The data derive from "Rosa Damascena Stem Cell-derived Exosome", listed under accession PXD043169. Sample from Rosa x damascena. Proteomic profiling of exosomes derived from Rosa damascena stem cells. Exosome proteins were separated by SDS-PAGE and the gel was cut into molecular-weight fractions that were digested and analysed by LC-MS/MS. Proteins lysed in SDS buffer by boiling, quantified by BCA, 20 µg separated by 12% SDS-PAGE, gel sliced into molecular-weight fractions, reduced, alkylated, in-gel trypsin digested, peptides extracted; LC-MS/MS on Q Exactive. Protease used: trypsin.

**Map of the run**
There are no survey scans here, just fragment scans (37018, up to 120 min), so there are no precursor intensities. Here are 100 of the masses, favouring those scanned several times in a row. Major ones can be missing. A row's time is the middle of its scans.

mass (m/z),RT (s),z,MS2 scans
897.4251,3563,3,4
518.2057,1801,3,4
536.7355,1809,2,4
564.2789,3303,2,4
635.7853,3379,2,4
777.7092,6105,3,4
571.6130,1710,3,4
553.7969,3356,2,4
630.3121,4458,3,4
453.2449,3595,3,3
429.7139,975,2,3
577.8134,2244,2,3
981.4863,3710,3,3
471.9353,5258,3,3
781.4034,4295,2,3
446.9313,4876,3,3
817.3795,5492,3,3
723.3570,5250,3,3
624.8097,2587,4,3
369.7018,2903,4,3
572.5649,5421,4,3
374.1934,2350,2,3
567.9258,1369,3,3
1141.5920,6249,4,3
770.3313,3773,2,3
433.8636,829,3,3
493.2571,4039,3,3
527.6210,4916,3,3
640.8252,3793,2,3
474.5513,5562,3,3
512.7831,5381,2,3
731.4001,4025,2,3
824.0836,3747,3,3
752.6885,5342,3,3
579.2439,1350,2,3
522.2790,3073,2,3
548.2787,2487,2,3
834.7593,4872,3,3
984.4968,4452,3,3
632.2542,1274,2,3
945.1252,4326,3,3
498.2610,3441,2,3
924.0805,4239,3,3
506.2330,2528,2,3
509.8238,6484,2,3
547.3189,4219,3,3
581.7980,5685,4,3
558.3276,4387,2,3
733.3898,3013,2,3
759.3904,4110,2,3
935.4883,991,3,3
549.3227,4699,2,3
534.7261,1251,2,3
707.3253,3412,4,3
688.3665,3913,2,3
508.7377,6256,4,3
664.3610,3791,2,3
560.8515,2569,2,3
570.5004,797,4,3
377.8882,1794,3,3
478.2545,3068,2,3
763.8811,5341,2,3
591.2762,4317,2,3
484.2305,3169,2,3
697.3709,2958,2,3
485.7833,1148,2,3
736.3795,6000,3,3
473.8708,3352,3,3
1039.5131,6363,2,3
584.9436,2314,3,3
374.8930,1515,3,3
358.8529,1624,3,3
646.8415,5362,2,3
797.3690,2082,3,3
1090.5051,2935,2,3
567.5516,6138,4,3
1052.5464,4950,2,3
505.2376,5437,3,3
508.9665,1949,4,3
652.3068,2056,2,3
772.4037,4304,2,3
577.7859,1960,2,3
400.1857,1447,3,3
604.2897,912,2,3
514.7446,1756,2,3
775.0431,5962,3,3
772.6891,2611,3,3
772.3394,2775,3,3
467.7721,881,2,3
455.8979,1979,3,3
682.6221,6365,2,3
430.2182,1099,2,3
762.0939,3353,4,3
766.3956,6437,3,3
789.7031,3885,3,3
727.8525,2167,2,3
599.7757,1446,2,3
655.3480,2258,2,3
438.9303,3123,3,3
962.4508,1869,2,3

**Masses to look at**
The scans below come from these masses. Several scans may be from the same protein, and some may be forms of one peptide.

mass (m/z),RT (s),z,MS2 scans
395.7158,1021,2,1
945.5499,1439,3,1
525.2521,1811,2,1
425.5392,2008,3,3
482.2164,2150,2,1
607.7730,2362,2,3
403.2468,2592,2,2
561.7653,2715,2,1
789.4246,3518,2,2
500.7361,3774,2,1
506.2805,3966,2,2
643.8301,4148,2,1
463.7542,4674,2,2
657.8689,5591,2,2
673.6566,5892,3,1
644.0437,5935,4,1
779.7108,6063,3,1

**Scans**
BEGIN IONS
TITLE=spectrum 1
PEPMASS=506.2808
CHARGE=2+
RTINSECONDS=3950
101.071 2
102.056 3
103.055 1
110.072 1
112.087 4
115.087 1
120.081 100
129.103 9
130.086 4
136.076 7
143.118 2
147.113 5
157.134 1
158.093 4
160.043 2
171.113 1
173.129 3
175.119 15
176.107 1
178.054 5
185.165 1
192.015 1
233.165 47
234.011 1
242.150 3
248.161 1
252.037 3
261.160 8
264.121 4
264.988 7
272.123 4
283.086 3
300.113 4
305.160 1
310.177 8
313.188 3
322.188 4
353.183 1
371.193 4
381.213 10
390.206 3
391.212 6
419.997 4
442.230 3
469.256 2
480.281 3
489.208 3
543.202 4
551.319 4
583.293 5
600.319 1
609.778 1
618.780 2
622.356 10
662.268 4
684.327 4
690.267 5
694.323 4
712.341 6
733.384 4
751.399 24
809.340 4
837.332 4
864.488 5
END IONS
First choice: FLEAAVAYK (confidence 99%)
Peak labels: 102.056 = imm E; 120.081 = imm F; 129.103 = y1-H2O; 130.086 = y1-NH3; 136.076 = imm Y; 143.118 = internal AV-CO; 147.113 = y1; 171.113 = internal AV; 233.165 = a2; 242.150 = internal AAV; 261.160 = b2; 272.123 = internal EAA; 310.177 = y2; 313.188 = internal AAVA; 371.193 = internal EAAV; 381.213 = y3; 390.206 = b3; 480.281 = y4; 551.319 = y5; 622.356 = y6; 733.384 = y7-H2O; 751.399 = y7; 864.488 = y8

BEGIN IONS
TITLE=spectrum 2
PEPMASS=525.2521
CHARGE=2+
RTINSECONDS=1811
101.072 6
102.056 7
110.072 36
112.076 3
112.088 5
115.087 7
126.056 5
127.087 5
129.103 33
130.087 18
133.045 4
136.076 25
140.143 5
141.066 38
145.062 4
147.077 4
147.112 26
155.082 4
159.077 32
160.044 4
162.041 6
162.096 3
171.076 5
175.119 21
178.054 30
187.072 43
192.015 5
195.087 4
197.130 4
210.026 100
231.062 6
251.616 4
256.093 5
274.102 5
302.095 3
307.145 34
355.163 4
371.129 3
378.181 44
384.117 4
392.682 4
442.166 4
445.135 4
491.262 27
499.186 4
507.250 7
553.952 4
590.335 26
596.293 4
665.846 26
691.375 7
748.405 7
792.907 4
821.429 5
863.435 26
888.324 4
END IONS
First choice: ADDGTVIAC(+57.02)K (confidence 99%)
Peak labels: 129.103 = y1-H2O; 130.087 = y1-NH3; 133.045 = imm C(cam); 147.112 = y1; 159.077 = a2; 187.072 = b2; 274.102 = a3; 302.095 = b3; 307.145 = y2; 378.181 = y3; 491.262 = y4; 590.335 = y5; 691.375 = y6; 748.405 = y7; 863.435 = y8

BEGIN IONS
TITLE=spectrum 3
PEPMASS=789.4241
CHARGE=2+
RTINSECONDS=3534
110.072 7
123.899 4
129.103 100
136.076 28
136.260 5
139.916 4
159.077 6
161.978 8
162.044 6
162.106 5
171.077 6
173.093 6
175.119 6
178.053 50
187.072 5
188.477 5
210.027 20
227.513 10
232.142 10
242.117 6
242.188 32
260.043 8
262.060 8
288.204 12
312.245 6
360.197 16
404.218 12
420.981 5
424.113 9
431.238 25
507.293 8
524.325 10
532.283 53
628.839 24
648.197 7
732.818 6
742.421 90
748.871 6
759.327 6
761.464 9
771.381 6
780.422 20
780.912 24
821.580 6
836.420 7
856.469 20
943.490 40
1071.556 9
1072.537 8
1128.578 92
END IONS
First choice: (-17.03)-QPLKGQSNPITAQGR (confidence 99%)
Peak labels: 173.093 = internal TA; 175.119 = y1; 232.142 = y2; 242.188 = internal LK; 360.197 = y3; 431.238 = y4; 507.293 = b5; 532.283 = y5; 628.839 = y12^2; 742.421 = y7; 780.422 = parent-H2O^2; 780.912 = parent-NH3^2; 836.420 = b8; 856.469 = y8; 943.490 = y9; 1071.556 = y10; 1128.578 = y11

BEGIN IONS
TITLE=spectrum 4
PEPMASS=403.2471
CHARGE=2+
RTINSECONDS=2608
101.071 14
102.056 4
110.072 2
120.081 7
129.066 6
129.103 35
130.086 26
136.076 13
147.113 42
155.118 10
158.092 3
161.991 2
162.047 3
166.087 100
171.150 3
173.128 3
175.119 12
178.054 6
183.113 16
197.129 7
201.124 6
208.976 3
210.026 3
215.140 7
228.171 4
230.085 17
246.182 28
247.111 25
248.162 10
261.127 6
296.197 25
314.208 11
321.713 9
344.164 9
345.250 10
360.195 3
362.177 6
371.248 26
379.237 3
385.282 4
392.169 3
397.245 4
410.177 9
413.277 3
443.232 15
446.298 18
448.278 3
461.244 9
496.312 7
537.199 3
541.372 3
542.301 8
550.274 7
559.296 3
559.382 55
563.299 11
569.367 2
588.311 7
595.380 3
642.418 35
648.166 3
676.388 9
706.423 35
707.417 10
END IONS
First choice: VM(+15.99)LTVVK (confidence 99%)
Peak labels: 129.103 = y1-H2O; 130.086 = y1-NH3; 147.113 = y1; 183.113 = b2-CH4SO; 215.140 = y4-NH3^2; 228.171 = y2-H2O; 246.182 = y2; 247.111 = b2; 296.197 = b3-CH4SO; 314.208 = internal LTV; 344.164 = internal M(+15.99)LT-H2O; 345.250 = y3; 360.195 = b3; 362.177 = internal M(+15.99)LT; 371.248 = parent-CH4SO^2; 397.245 = b4-CH4SO; 413.277 = internal LTVV; 443.232 = b4-H2O; 446.298 = y4; 461.244 = b4; 496.312 = b5-CH4SO; 541.372 = y5-H2O; 542.301 = b5-H2O; 559.382 = y5; 595.380 = b6-CH4SO; 642.418 = y6-CH4SO; 706.423 = y6

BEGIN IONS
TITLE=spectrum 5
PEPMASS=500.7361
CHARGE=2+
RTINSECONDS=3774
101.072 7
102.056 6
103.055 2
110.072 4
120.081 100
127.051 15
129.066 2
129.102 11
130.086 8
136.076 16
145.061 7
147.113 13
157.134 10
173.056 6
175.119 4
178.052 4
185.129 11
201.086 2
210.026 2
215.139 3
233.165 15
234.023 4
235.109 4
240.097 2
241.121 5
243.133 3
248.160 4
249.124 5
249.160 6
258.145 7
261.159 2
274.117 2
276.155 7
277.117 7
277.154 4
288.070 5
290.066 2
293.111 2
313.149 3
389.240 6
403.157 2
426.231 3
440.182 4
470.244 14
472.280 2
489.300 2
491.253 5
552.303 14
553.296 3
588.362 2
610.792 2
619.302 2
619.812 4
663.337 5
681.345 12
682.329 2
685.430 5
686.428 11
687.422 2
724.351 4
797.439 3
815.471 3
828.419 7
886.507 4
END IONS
First choice: GDFEYLEK (confidence 99%)
Peak labels: 102.056 = imm E; 120.081 = imm F; 129.102 = y1-H2O; 130.086 = y1-NH3; 136.076 = imm Y; 145.061 = a2; 147.113 = y1; 173.056 = b2; 215.139 = internal LE-CO; 243.133 = internal LE; 249.124 = internal FE-CO; 249.160 = internal YL-CO; 258.145 = y2-H2O; 276.155 = y2; 277.117 = internal FE; 277.154 = internal YL; 293.111 = internal EY; 389.240 = y3; 440.182 = internal FEY; 552.303 = y4; 663.337 = y5-H2O; 681.345 = y5; 828.419 = y6

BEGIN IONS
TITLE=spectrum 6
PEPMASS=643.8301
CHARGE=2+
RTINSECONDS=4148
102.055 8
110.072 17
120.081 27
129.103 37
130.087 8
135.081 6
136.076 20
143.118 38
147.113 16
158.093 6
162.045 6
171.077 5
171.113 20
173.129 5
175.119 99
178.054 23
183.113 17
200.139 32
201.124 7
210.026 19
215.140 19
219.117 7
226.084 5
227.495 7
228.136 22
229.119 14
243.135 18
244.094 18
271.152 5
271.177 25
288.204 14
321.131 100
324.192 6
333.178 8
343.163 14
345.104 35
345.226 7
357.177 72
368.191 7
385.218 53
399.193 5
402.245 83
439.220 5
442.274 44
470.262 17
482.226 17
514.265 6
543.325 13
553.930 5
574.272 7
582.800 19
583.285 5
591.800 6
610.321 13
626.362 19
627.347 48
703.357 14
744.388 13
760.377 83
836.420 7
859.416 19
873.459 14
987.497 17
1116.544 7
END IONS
First choice: GIENLGC(+57.02)TPGLR (confidence 99%)
Peak labels: 102.055 = imm E; 143.118 = a2; 158.093 = y1-NH3; 171.113 = b2; 175.119 = y1; 271.177 = y2-NH3; 288.204 = y2; 345.226 = y3; 357.177 = internal IEN; 442.274 = y4; 470.262 = internal IENL; 543.325 = y5; 703.357 = y6; 760.377 = y7; 873.459 = y8; 987.497 = y9; 1116.544 = y10

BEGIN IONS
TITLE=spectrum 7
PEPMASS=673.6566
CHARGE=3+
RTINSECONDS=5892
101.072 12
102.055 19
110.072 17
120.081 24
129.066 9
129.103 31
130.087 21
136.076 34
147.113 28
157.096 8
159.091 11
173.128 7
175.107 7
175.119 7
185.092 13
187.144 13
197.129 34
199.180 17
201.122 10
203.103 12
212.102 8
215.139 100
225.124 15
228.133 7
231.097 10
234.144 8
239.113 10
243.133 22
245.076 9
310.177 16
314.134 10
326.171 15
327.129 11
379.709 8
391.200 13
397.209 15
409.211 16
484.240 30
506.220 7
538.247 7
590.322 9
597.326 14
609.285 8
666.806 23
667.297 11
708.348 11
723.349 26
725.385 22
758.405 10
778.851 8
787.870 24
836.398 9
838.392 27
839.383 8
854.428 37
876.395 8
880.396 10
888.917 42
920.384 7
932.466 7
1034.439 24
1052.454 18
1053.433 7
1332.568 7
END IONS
First choice: no confident match

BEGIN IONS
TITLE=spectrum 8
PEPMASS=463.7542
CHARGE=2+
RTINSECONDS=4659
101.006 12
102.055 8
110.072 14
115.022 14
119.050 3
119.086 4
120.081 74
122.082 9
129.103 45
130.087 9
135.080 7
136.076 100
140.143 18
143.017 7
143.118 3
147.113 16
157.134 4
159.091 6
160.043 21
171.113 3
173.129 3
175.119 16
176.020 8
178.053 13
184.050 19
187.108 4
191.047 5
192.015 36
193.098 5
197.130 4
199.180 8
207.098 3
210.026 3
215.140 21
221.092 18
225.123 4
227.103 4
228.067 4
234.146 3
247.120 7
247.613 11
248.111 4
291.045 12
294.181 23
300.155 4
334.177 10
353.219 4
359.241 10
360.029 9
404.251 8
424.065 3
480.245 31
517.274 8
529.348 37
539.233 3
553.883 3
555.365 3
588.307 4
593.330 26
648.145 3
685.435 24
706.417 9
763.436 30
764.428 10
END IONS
First choice: YGLIGEFK (confidence 99%)
Peak labels: 102.055 = imm E; 120.081 = imm F; 129.103 = y1-H2O; 130.087 = y1-NH3; 136.076 = imm Y; 143.118 = internal GL-CO; 147.113 = y1; 171.113 = internal GL; 193.098 = a2; 221.092 = b2; 294.181 = y2; 334.177 = b3; 480.245 = y4; 593.330 = y5; 706.417 = y6; 763.436 = y7
Likely also present: ELGVGIALR [z=2] - 175.119 = y1; 300.155 = b3; 359.241 = y3; 529.348 = y5; 685.435 = y7

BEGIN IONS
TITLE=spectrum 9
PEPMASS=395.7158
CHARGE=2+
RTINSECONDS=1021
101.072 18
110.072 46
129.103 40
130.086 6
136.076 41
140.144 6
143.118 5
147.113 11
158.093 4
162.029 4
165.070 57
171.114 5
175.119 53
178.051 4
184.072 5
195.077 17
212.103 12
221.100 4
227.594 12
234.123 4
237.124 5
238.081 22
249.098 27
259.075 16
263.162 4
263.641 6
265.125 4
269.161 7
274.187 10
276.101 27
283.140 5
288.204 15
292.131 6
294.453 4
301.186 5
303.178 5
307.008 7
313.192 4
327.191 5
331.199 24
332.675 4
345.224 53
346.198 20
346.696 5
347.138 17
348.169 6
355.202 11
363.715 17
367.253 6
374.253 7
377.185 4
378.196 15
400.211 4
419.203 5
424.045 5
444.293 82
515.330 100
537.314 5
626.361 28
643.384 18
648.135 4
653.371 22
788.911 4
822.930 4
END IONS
First choice: M(+15.99)QAVAVR (confidence 99%)
Peak labels: 101.072 = imm Q; 143.118 = internal AV-CO; 158.093 = y1-NH3; 171.114 = internal AV; 175.119 = y1; 212.103 = b2-CH4SO; 259.075 = b2-NH3; 274.187 = y2; 276.101 = b2; 283.140 = b3-CH4SO; 345.224 = y3; 347.138 = b3; 363.715 = parent-CH4SO^2; 444.293 = y4; 515.330 = y5; 626.361 = y6-NH3; 643.384 = y6

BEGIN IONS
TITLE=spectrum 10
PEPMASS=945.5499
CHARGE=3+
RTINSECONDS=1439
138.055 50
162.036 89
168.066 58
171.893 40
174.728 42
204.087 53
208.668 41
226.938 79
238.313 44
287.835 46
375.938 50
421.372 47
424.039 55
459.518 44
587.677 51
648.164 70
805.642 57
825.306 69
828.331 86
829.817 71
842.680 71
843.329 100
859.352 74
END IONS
First choice: unassigned

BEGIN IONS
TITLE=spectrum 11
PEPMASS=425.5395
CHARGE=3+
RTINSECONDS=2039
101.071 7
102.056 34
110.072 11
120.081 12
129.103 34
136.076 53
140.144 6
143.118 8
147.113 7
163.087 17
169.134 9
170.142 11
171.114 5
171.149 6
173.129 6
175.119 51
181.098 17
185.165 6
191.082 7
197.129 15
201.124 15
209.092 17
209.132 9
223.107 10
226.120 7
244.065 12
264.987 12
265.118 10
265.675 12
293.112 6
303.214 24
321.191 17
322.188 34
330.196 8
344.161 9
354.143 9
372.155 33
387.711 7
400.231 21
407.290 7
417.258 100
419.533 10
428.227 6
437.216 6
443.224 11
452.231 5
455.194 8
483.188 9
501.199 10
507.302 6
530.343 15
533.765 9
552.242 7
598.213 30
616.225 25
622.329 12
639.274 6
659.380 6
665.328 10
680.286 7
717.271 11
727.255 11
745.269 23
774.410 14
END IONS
First choice: GADGAEDEGGLKR (confidence 99%)
Peak labels: 101.071 = a2; 102.056 = imm E; 175.119 = y1; 265.675 = y5^2; 303.214 = y2; 321.191 = y6-H2O^2; 330.196 = y6^2; 354.143 = b5-H2O; 372.155 = b5; 387.711 = y7^2; 419.533 = parent-H2O^3; 443.224 = y8-H2O^2; 452.231 = y8^2; 483.188 = b6-H2O; 501.199 = b6; 530.343 = y5; 598.213 = b7-H2O; 616.225 = b7; 659.380 = y6; 717.271 = a8; 727.255 = b8-H2O; 745.269 = b8; 774.410 = y7

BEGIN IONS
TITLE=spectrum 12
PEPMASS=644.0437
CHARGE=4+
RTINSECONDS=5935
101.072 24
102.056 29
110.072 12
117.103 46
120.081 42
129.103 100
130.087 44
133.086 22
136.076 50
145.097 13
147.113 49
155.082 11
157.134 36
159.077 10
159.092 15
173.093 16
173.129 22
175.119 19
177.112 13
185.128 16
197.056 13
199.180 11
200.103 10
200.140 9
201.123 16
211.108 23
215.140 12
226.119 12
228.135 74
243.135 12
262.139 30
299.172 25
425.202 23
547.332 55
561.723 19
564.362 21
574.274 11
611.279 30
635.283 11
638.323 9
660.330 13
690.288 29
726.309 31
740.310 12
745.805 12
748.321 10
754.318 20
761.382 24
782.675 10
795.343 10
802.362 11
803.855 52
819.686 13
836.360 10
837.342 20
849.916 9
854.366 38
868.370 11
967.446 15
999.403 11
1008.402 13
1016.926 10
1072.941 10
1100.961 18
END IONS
First choice: VQALEEANNDLENKIQDWYDK with a calcium ion in place of two protons (+37.947 Da); the site is not settled (confidence 90%)
Peak labels: 101.072 = imm Q; 102.056 = imm E; 129.103 = y1-H2O; 130.087 = y1-NH3; 136.076 = imm Y; 147.113 = y1; 157.134 = internal AL-CO; 159.092 = imm W; 185.128 = internal AL; 200.103 = internal QA; 200.140 = a2; 211.108 = b2-NH3; 215.140 = internal LE-CO; 228.135 = b2; 243.135 = internal LE; 262.139 = y2; 299.172 = b3; 425.202 = y3; 611.279 = y4; 635.283 = y15^3; 726.309 = y5; 782.675 = y19^3; 795.343 = b14-NH3^2; 803.855 = b14^2; 836.360 = y6-H2O; 837.342 = y6-NH3; 854.366 = y6; 967.446 = y7; 1008.402 = y16-NH3^2; 1016.926 = y16^2; 1072.941 = y17-NH3^2

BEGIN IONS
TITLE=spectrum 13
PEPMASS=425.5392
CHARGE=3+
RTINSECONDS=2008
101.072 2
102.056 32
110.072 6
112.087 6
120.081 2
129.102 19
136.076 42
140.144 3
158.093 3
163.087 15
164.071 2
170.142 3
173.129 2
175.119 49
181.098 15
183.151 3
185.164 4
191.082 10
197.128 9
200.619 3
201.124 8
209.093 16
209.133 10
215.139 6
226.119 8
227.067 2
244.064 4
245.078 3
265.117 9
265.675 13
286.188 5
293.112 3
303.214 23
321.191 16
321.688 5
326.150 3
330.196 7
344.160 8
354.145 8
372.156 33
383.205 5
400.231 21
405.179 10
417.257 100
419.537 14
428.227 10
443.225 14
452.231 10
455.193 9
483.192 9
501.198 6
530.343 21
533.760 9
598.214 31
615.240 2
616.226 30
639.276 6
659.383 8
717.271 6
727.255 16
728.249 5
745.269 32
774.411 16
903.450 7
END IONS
Same precursor as scan 11. Recurring here: scan 11's y1, y2, y5, y5^2, y6, y6^2, y7 and y8^2.
First choice: GADGAEDEGGLKR (confidence 99%)
Peak labels: 101.072 = a2; 102.056 = imm E; 112.087 = imm R-NH3; 158.093 = y1-NH3; 175.119 = y1; 227.067 = internal ED-H2O; 245.078 = internal ED; 265.675 = y5^2; 286.188 = y2-NH3; 303.214 = y2; 321.191 = y6-H2O^2; 321.688 = y6-NH3^2; 330.196 = y6^2; 344.160 = a5; 354.145 = b5-H2O; 372.156 = b5; 419.537 = parent-H2O^3; 443.225 = y8-H2O^2; 452.231 = y8^2; 483.192 = b6-H2O; 501.198 = b6; 530.343 = y5; 598.214 = b7-H2O; 616.226 = b7; 659.383 = y6; 717.271 = a8; 727.255 = b8-H2O; 745.269 = b8; 774.411 = y7; 903.450 = y8

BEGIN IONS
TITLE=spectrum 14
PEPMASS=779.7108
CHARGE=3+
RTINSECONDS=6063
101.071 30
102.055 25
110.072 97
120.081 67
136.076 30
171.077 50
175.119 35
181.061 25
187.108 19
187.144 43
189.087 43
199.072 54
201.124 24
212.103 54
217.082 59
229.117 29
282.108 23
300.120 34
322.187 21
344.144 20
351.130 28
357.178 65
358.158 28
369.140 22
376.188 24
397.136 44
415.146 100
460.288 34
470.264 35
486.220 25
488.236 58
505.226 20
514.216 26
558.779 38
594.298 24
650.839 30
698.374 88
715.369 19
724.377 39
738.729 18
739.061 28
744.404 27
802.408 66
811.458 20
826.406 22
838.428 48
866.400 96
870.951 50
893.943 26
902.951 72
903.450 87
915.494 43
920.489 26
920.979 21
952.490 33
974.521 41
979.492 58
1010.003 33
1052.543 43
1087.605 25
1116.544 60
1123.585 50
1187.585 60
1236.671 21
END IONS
First choice: ESTDVEDLFIAHISGM(+15.99)DTLAR isolated at M+1 (confidence 99%)
Peak labels: 102.055 = a1; 110.072 = imm H; 120.081 = imm F; 175.119 = y1; 189.087 = a2; 199.072 = b2-H2O; 201.124 = internal IS; 217.082 = b2; 229.117 = internal VE; 300.120 = b3-H2O; 322.187 = internal IAH; 344.144 = internal DVE; 376.188 = internal DLF; 415.146 = b4-H2O; 460.288 = y4; 505.226 = internal EDLF; 514.216 = b5-H2O; 558.779 = y10^2; 594.298 = y11^2; 650.839 = y12^2; 715.369 = y13-H2O^2; 724.377 = y13^2; 802.408 = y8-CH4SO; 838.428 = y15^2; 866.400 = y8; 870.951 = y16-CH4SO^2; 893.943 = y16-H2O^2; 902.951 = y16^2; 903.450 = y16^2 iso1; 915.494 = y9-CH4SO; 920.489 = y17-CH4SO^2; 952.490 = y17^2; 979.492 = y9; 1010.003 = y18^2; 1116.544 = y10; 1123.585 = y11-CH4SO; 1187.585 = y11; 1236.671 = y12-CH4SO

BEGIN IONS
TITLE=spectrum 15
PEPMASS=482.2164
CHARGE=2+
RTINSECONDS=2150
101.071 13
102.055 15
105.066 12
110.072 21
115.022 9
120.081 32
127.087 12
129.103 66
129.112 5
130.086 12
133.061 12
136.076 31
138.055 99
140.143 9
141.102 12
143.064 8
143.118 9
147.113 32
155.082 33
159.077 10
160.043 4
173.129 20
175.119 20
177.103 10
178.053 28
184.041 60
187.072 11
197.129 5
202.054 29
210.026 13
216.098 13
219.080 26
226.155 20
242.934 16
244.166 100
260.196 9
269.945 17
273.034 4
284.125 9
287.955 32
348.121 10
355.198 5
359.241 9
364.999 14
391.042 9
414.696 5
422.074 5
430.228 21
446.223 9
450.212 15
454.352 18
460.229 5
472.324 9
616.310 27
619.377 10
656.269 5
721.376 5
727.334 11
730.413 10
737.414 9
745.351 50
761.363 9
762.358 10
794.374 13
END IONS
First choice: AM(+15.99)EWGEPK (confidence 99%)
Peak labels: 102.055 = imm E; 129.103 = y1-H2O; 130.086 = y1-NH3; 147.113 = y1; 155.082 = b2-CH4SO; 219.080 = b2; 226.155 = y2-H2O; 244.166 = y2; 284.125 = b3-CH4SO; 348.121 = b3; 355.198 = y3-H2O; 430.228 = y4; 616.310 = y5; 656.269 = b6-CH4SO; 727.334 = y6-H2O; 745.351 = y6

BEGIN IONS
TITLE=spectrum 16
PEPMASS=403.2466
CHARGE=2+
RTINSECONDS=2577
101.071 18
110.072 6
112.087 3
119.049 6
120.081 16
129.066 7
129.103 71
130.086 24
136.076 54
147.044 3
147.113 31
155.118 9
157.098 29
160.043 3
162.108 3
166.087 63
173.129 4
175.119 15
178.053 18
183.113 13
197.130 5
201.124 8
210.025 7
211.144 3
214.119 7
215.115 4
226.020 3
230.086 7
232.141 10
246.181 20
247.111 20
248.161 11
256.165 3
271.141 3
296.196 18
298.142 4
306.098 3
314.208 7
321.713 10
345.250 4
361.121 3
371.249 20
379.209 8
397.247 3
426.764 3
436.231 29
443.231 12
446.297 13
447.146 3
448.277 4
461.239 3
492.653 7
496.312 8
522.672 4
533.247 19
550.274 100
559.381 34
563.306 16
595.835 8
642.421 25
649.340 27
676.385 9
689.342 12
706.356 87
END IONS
Same precursor as scan 4. Recurring here: scan 4's b2, b4, y1, y2, y3, y4 and y5.
First choice: VM(+15.99)LTVVK (confidence 99%)
Peak labels: 129.103 = y1-H2O; 130.086 = y1-NH3; 147.113 = y1; 183.113 = b2-CH4SO; 246.181 = y2; 247.111 = b2; 296.196 = b3-CH4SO; 345.250 = y3; 371.249 = parent-CH4SO^2; 397.247 = b4-CH4SO; 443.231 = b4-H2O; 446.297 = y4; 461.239 = b4; 496.312 = b5-CH4SO; 559.381 = y5; 642.421 = y6-CH4SO

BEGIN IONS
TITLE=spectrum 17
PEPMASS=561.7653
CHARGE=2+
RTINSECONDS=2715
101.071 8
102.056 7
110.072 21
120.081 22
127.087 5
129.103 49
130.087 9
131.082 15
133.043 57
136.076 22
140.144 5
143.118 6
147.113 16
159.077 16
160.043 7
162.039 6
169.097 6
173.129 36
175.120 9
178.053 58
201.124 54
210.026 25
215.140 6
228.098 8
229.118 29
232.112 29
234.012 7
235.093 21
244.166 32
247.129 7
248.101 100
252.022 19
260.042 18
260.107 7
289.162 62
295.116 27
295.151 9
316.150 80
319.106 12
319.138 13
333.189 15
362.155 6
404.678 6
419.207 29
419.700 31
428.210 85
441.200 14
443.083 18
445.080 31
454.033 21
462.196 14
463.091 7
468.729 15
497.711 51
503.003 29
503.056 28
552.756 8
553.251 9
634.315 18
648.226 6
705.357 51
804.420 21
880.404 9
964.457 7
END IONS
First choice: SAC(+57.02)VAFNEPK (confidence 99%)
Peak labels: 102.056 = imm E; 120.081 = imm F; 129.103 = y1-H2O; 130.087 = y1-NH3; 131.082 = a2; 133.043 = imm C(cam); 147.113 = y1; 159.077 = b2; 244.166 = y2; 319.106 = b3; 552.756 = parent-H2O^2; 553.251 = parent-NH3^2; 634.315 = y5; 705.357 = y6; 804.420 = y7; 964.457 = y8

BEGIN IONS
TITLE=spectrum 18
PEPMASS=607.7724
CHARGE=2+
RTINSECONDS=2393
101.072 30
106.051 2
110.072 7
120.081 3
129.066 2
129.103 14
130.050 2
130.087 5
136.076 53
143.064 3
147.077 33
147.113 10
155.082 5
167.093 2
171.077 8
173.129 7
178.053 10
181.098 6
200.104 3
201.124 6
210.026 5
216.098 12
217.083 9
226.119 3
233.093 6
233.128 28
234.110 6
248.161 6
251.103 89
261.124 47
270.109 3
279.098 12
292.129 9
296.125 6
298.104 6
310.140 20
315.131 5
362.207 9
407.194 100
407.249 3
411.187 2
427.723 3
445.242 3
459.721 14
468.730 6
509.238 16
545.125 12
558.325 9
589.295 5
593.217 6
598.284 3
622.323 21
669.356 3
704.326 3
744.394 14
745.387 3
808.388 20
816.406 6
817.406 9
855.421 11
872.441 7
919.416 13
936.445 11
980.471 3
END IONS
First choice: DYQE(+57.02)LM(+15.99)NTK (confidence 90%)
Peak labels: 101.072 = imm Q; 129.103 = y1-H2O; 130.087 = y1-NH3; 136.076 = imm Y; 147.113 = y1; 248.161 = y2; 251.103 = a2; 279.098 = b2; 362.207 = y3; 445.242 = y4-CH4SO; 459.721 = y7-H2O^2; 468.730 = y7^2; 509.238 = y4; 558.325 = y5-CH4SO; 593.217 = b4; 622.323 = y5; 744.394 = y6-CH4SO; 808.388 = y6; 919.416 = y7-NH3; 936.445 = y7

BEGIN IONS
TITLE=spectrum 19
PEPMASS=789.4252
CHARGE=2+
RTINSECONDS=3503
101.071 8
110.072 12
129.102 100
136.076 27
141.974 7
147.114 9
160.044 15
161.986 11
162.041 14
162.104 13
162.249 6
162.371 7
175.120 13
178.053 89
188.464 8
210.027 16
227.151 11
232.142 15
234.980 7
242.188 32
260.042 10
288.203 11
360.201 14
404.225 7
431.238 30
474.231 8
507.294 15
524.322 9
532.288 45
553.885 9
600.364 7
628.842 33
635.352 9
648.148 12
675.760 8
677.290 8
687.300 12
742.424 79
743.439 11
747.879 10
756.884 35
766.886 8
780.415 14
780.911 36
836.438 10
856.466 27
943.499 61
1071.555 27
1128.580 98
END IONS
Same precursor as scan 3. Recurring here: scan 3's y4, y5, y7, y8, y9, y10, y11 and y12^2.
First choice: (-17.03)-QPLKGQSNPITAQGR (confidence 99%)
Peak labels: 101.071 = imm Q; 175.120 = y1; 232.142 = y2; 242.188 = internal LK; 360.201 = y3; 431.238 = y4; 507.294 = b5; 524.322 = internal PLKGQ; 532.288 = y5; 628.842 = y12^2; 635.352 = b6; 742.424 = y7; 780.415 = parent-H2O^2; 780.911 = parent-NH3^2; 836.438 = b8; 856.466 = y8; 943.499 = y9; 1071.555 = y10; 1128.580 = y11

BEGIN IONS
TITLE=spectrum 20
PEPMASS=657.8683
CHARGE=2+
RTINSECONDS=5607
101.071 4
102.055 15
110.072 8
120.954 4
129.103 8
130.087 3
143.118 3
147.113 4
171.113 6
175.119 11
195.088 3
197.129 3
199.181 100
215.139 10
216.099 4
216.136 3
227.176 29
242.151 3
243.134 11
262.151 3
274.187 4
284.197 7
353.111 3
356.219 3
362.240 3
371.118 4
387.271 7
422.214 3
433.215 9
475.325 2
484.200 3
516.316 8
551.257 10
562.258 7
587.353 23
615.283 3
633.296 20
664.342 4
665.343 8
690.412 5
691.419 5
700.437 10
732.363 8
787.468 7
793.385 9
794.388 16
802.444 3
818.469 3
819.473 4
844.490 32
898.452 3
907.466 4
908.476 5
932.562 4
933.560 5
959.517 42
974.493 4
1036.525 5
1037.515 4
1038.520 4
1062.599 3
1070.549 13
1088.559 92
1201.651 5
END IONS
First choice: LIEDGSLAELVR (confidence 99%)
Peak labels: 102.055 = imm E; 175.119 = y1; 199.181 = a2; 215.139 = internal IE-CO; 227.176 = b2; 243.134 = internal IE; 274.187 = y2; 356.219 = b3; 387.271 = y3; 516.316 = y4; 587.353 = y5; 700.437 = y6; 787.468 = y7; 844.490 = y8; 959.517 = y9; 1070.549 = y10-H2O; 1088.559 = y10; 1201.651 = y11

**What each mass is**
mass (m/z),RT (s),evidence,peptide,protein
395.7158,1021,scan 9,M(+15.99)QAVAVR,Pectinesterase (A0A2P6PH30)
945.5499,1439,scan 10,not assigned,-
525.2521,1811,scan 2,ADDGTVIAC(+57.02)K,Putative thaumatin (A0A2P6RB80)
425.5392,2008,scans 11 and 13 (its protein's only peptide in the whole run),GADGAEDEGGLKR,Putative SMAD/FHA domain-containing protein (A0A2P6PJC1) (rests on one peptide)
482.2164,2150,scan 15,AM(+15.99)EWGEPK,Xylose isomerase (A0A2P6QTL4)
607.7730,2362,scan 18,DYQE(+57.02)LM(+15.99)NTK,-
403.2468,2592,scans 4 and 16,VM(+15.99)LTVVK,Xylose isomerase (A0A2P6QTL4)
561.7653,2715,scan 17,SAC(+57.02)VAFNEPK,Putative thaumatin (A0A2P6RB80)
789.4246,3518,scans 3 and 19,(-17.03)-QPLKGQSNPITAQGR,Pectinesterase (A0A2P6PH30)
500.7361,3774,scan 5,GDFEYLEK,Xylose isomerase (A0A2P6QTL4)
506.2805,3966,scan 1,FLEAAVAYK,Xylose isomerase (A0A2P6QTL4)
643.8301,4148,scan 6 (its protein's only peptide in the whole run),GIENLGC(+57.02)TPGLR,Putative SGNH hydrolase-type esterase domain-containing protein (A0A2P6PEV4) (rests on one peptide)
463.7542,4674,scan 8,YGLIGEFK,Xylose isomerase (A0A2P6QTL4)
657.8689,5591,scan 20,LIEDGSLAELVR,Xylose isomerase (A0A2P6QTL4)
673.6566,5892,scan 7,not assigned,-
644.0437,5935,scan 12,VQALEEANNDLENKIQDWYDK + a calcium ion in place of two protons (+37.947 Da) (site open),-
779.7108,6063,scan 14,ESTDVEDLFIAHISGM(+15.99)DTLAR isolated at M+1,Xylose isomerase (A0A2P6QTL4)

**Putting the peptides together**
- Scans 1, 4, 5, 8, 14, 15, 16 and 20: 7 peptides of Xylose isomerase (RchiOBHm_Chr4g0403601, A0A2P6QTL4, Rosa chinensis). These scans cover residues 255-263, 300-307, 364-370, 388-408, 416-427, 446-453 and 455-462 of its 479 residues.
- Scans 2 and 17: 2 peptides of Putative thaumatin (RchiOBHm_Chr3g0470981, A0A2P6RB80, Rosa chinensis). These scans cover residues 170-189 of its 246 residues.
- Scans 3, 9 and 19: 2 peptides of Pectinesterase (RchiOBHm_Chr7g0237051, A0A2P6PH30, Rosa chinensis). These scans cover residues 355-361 and 419-433 of its 562 residues.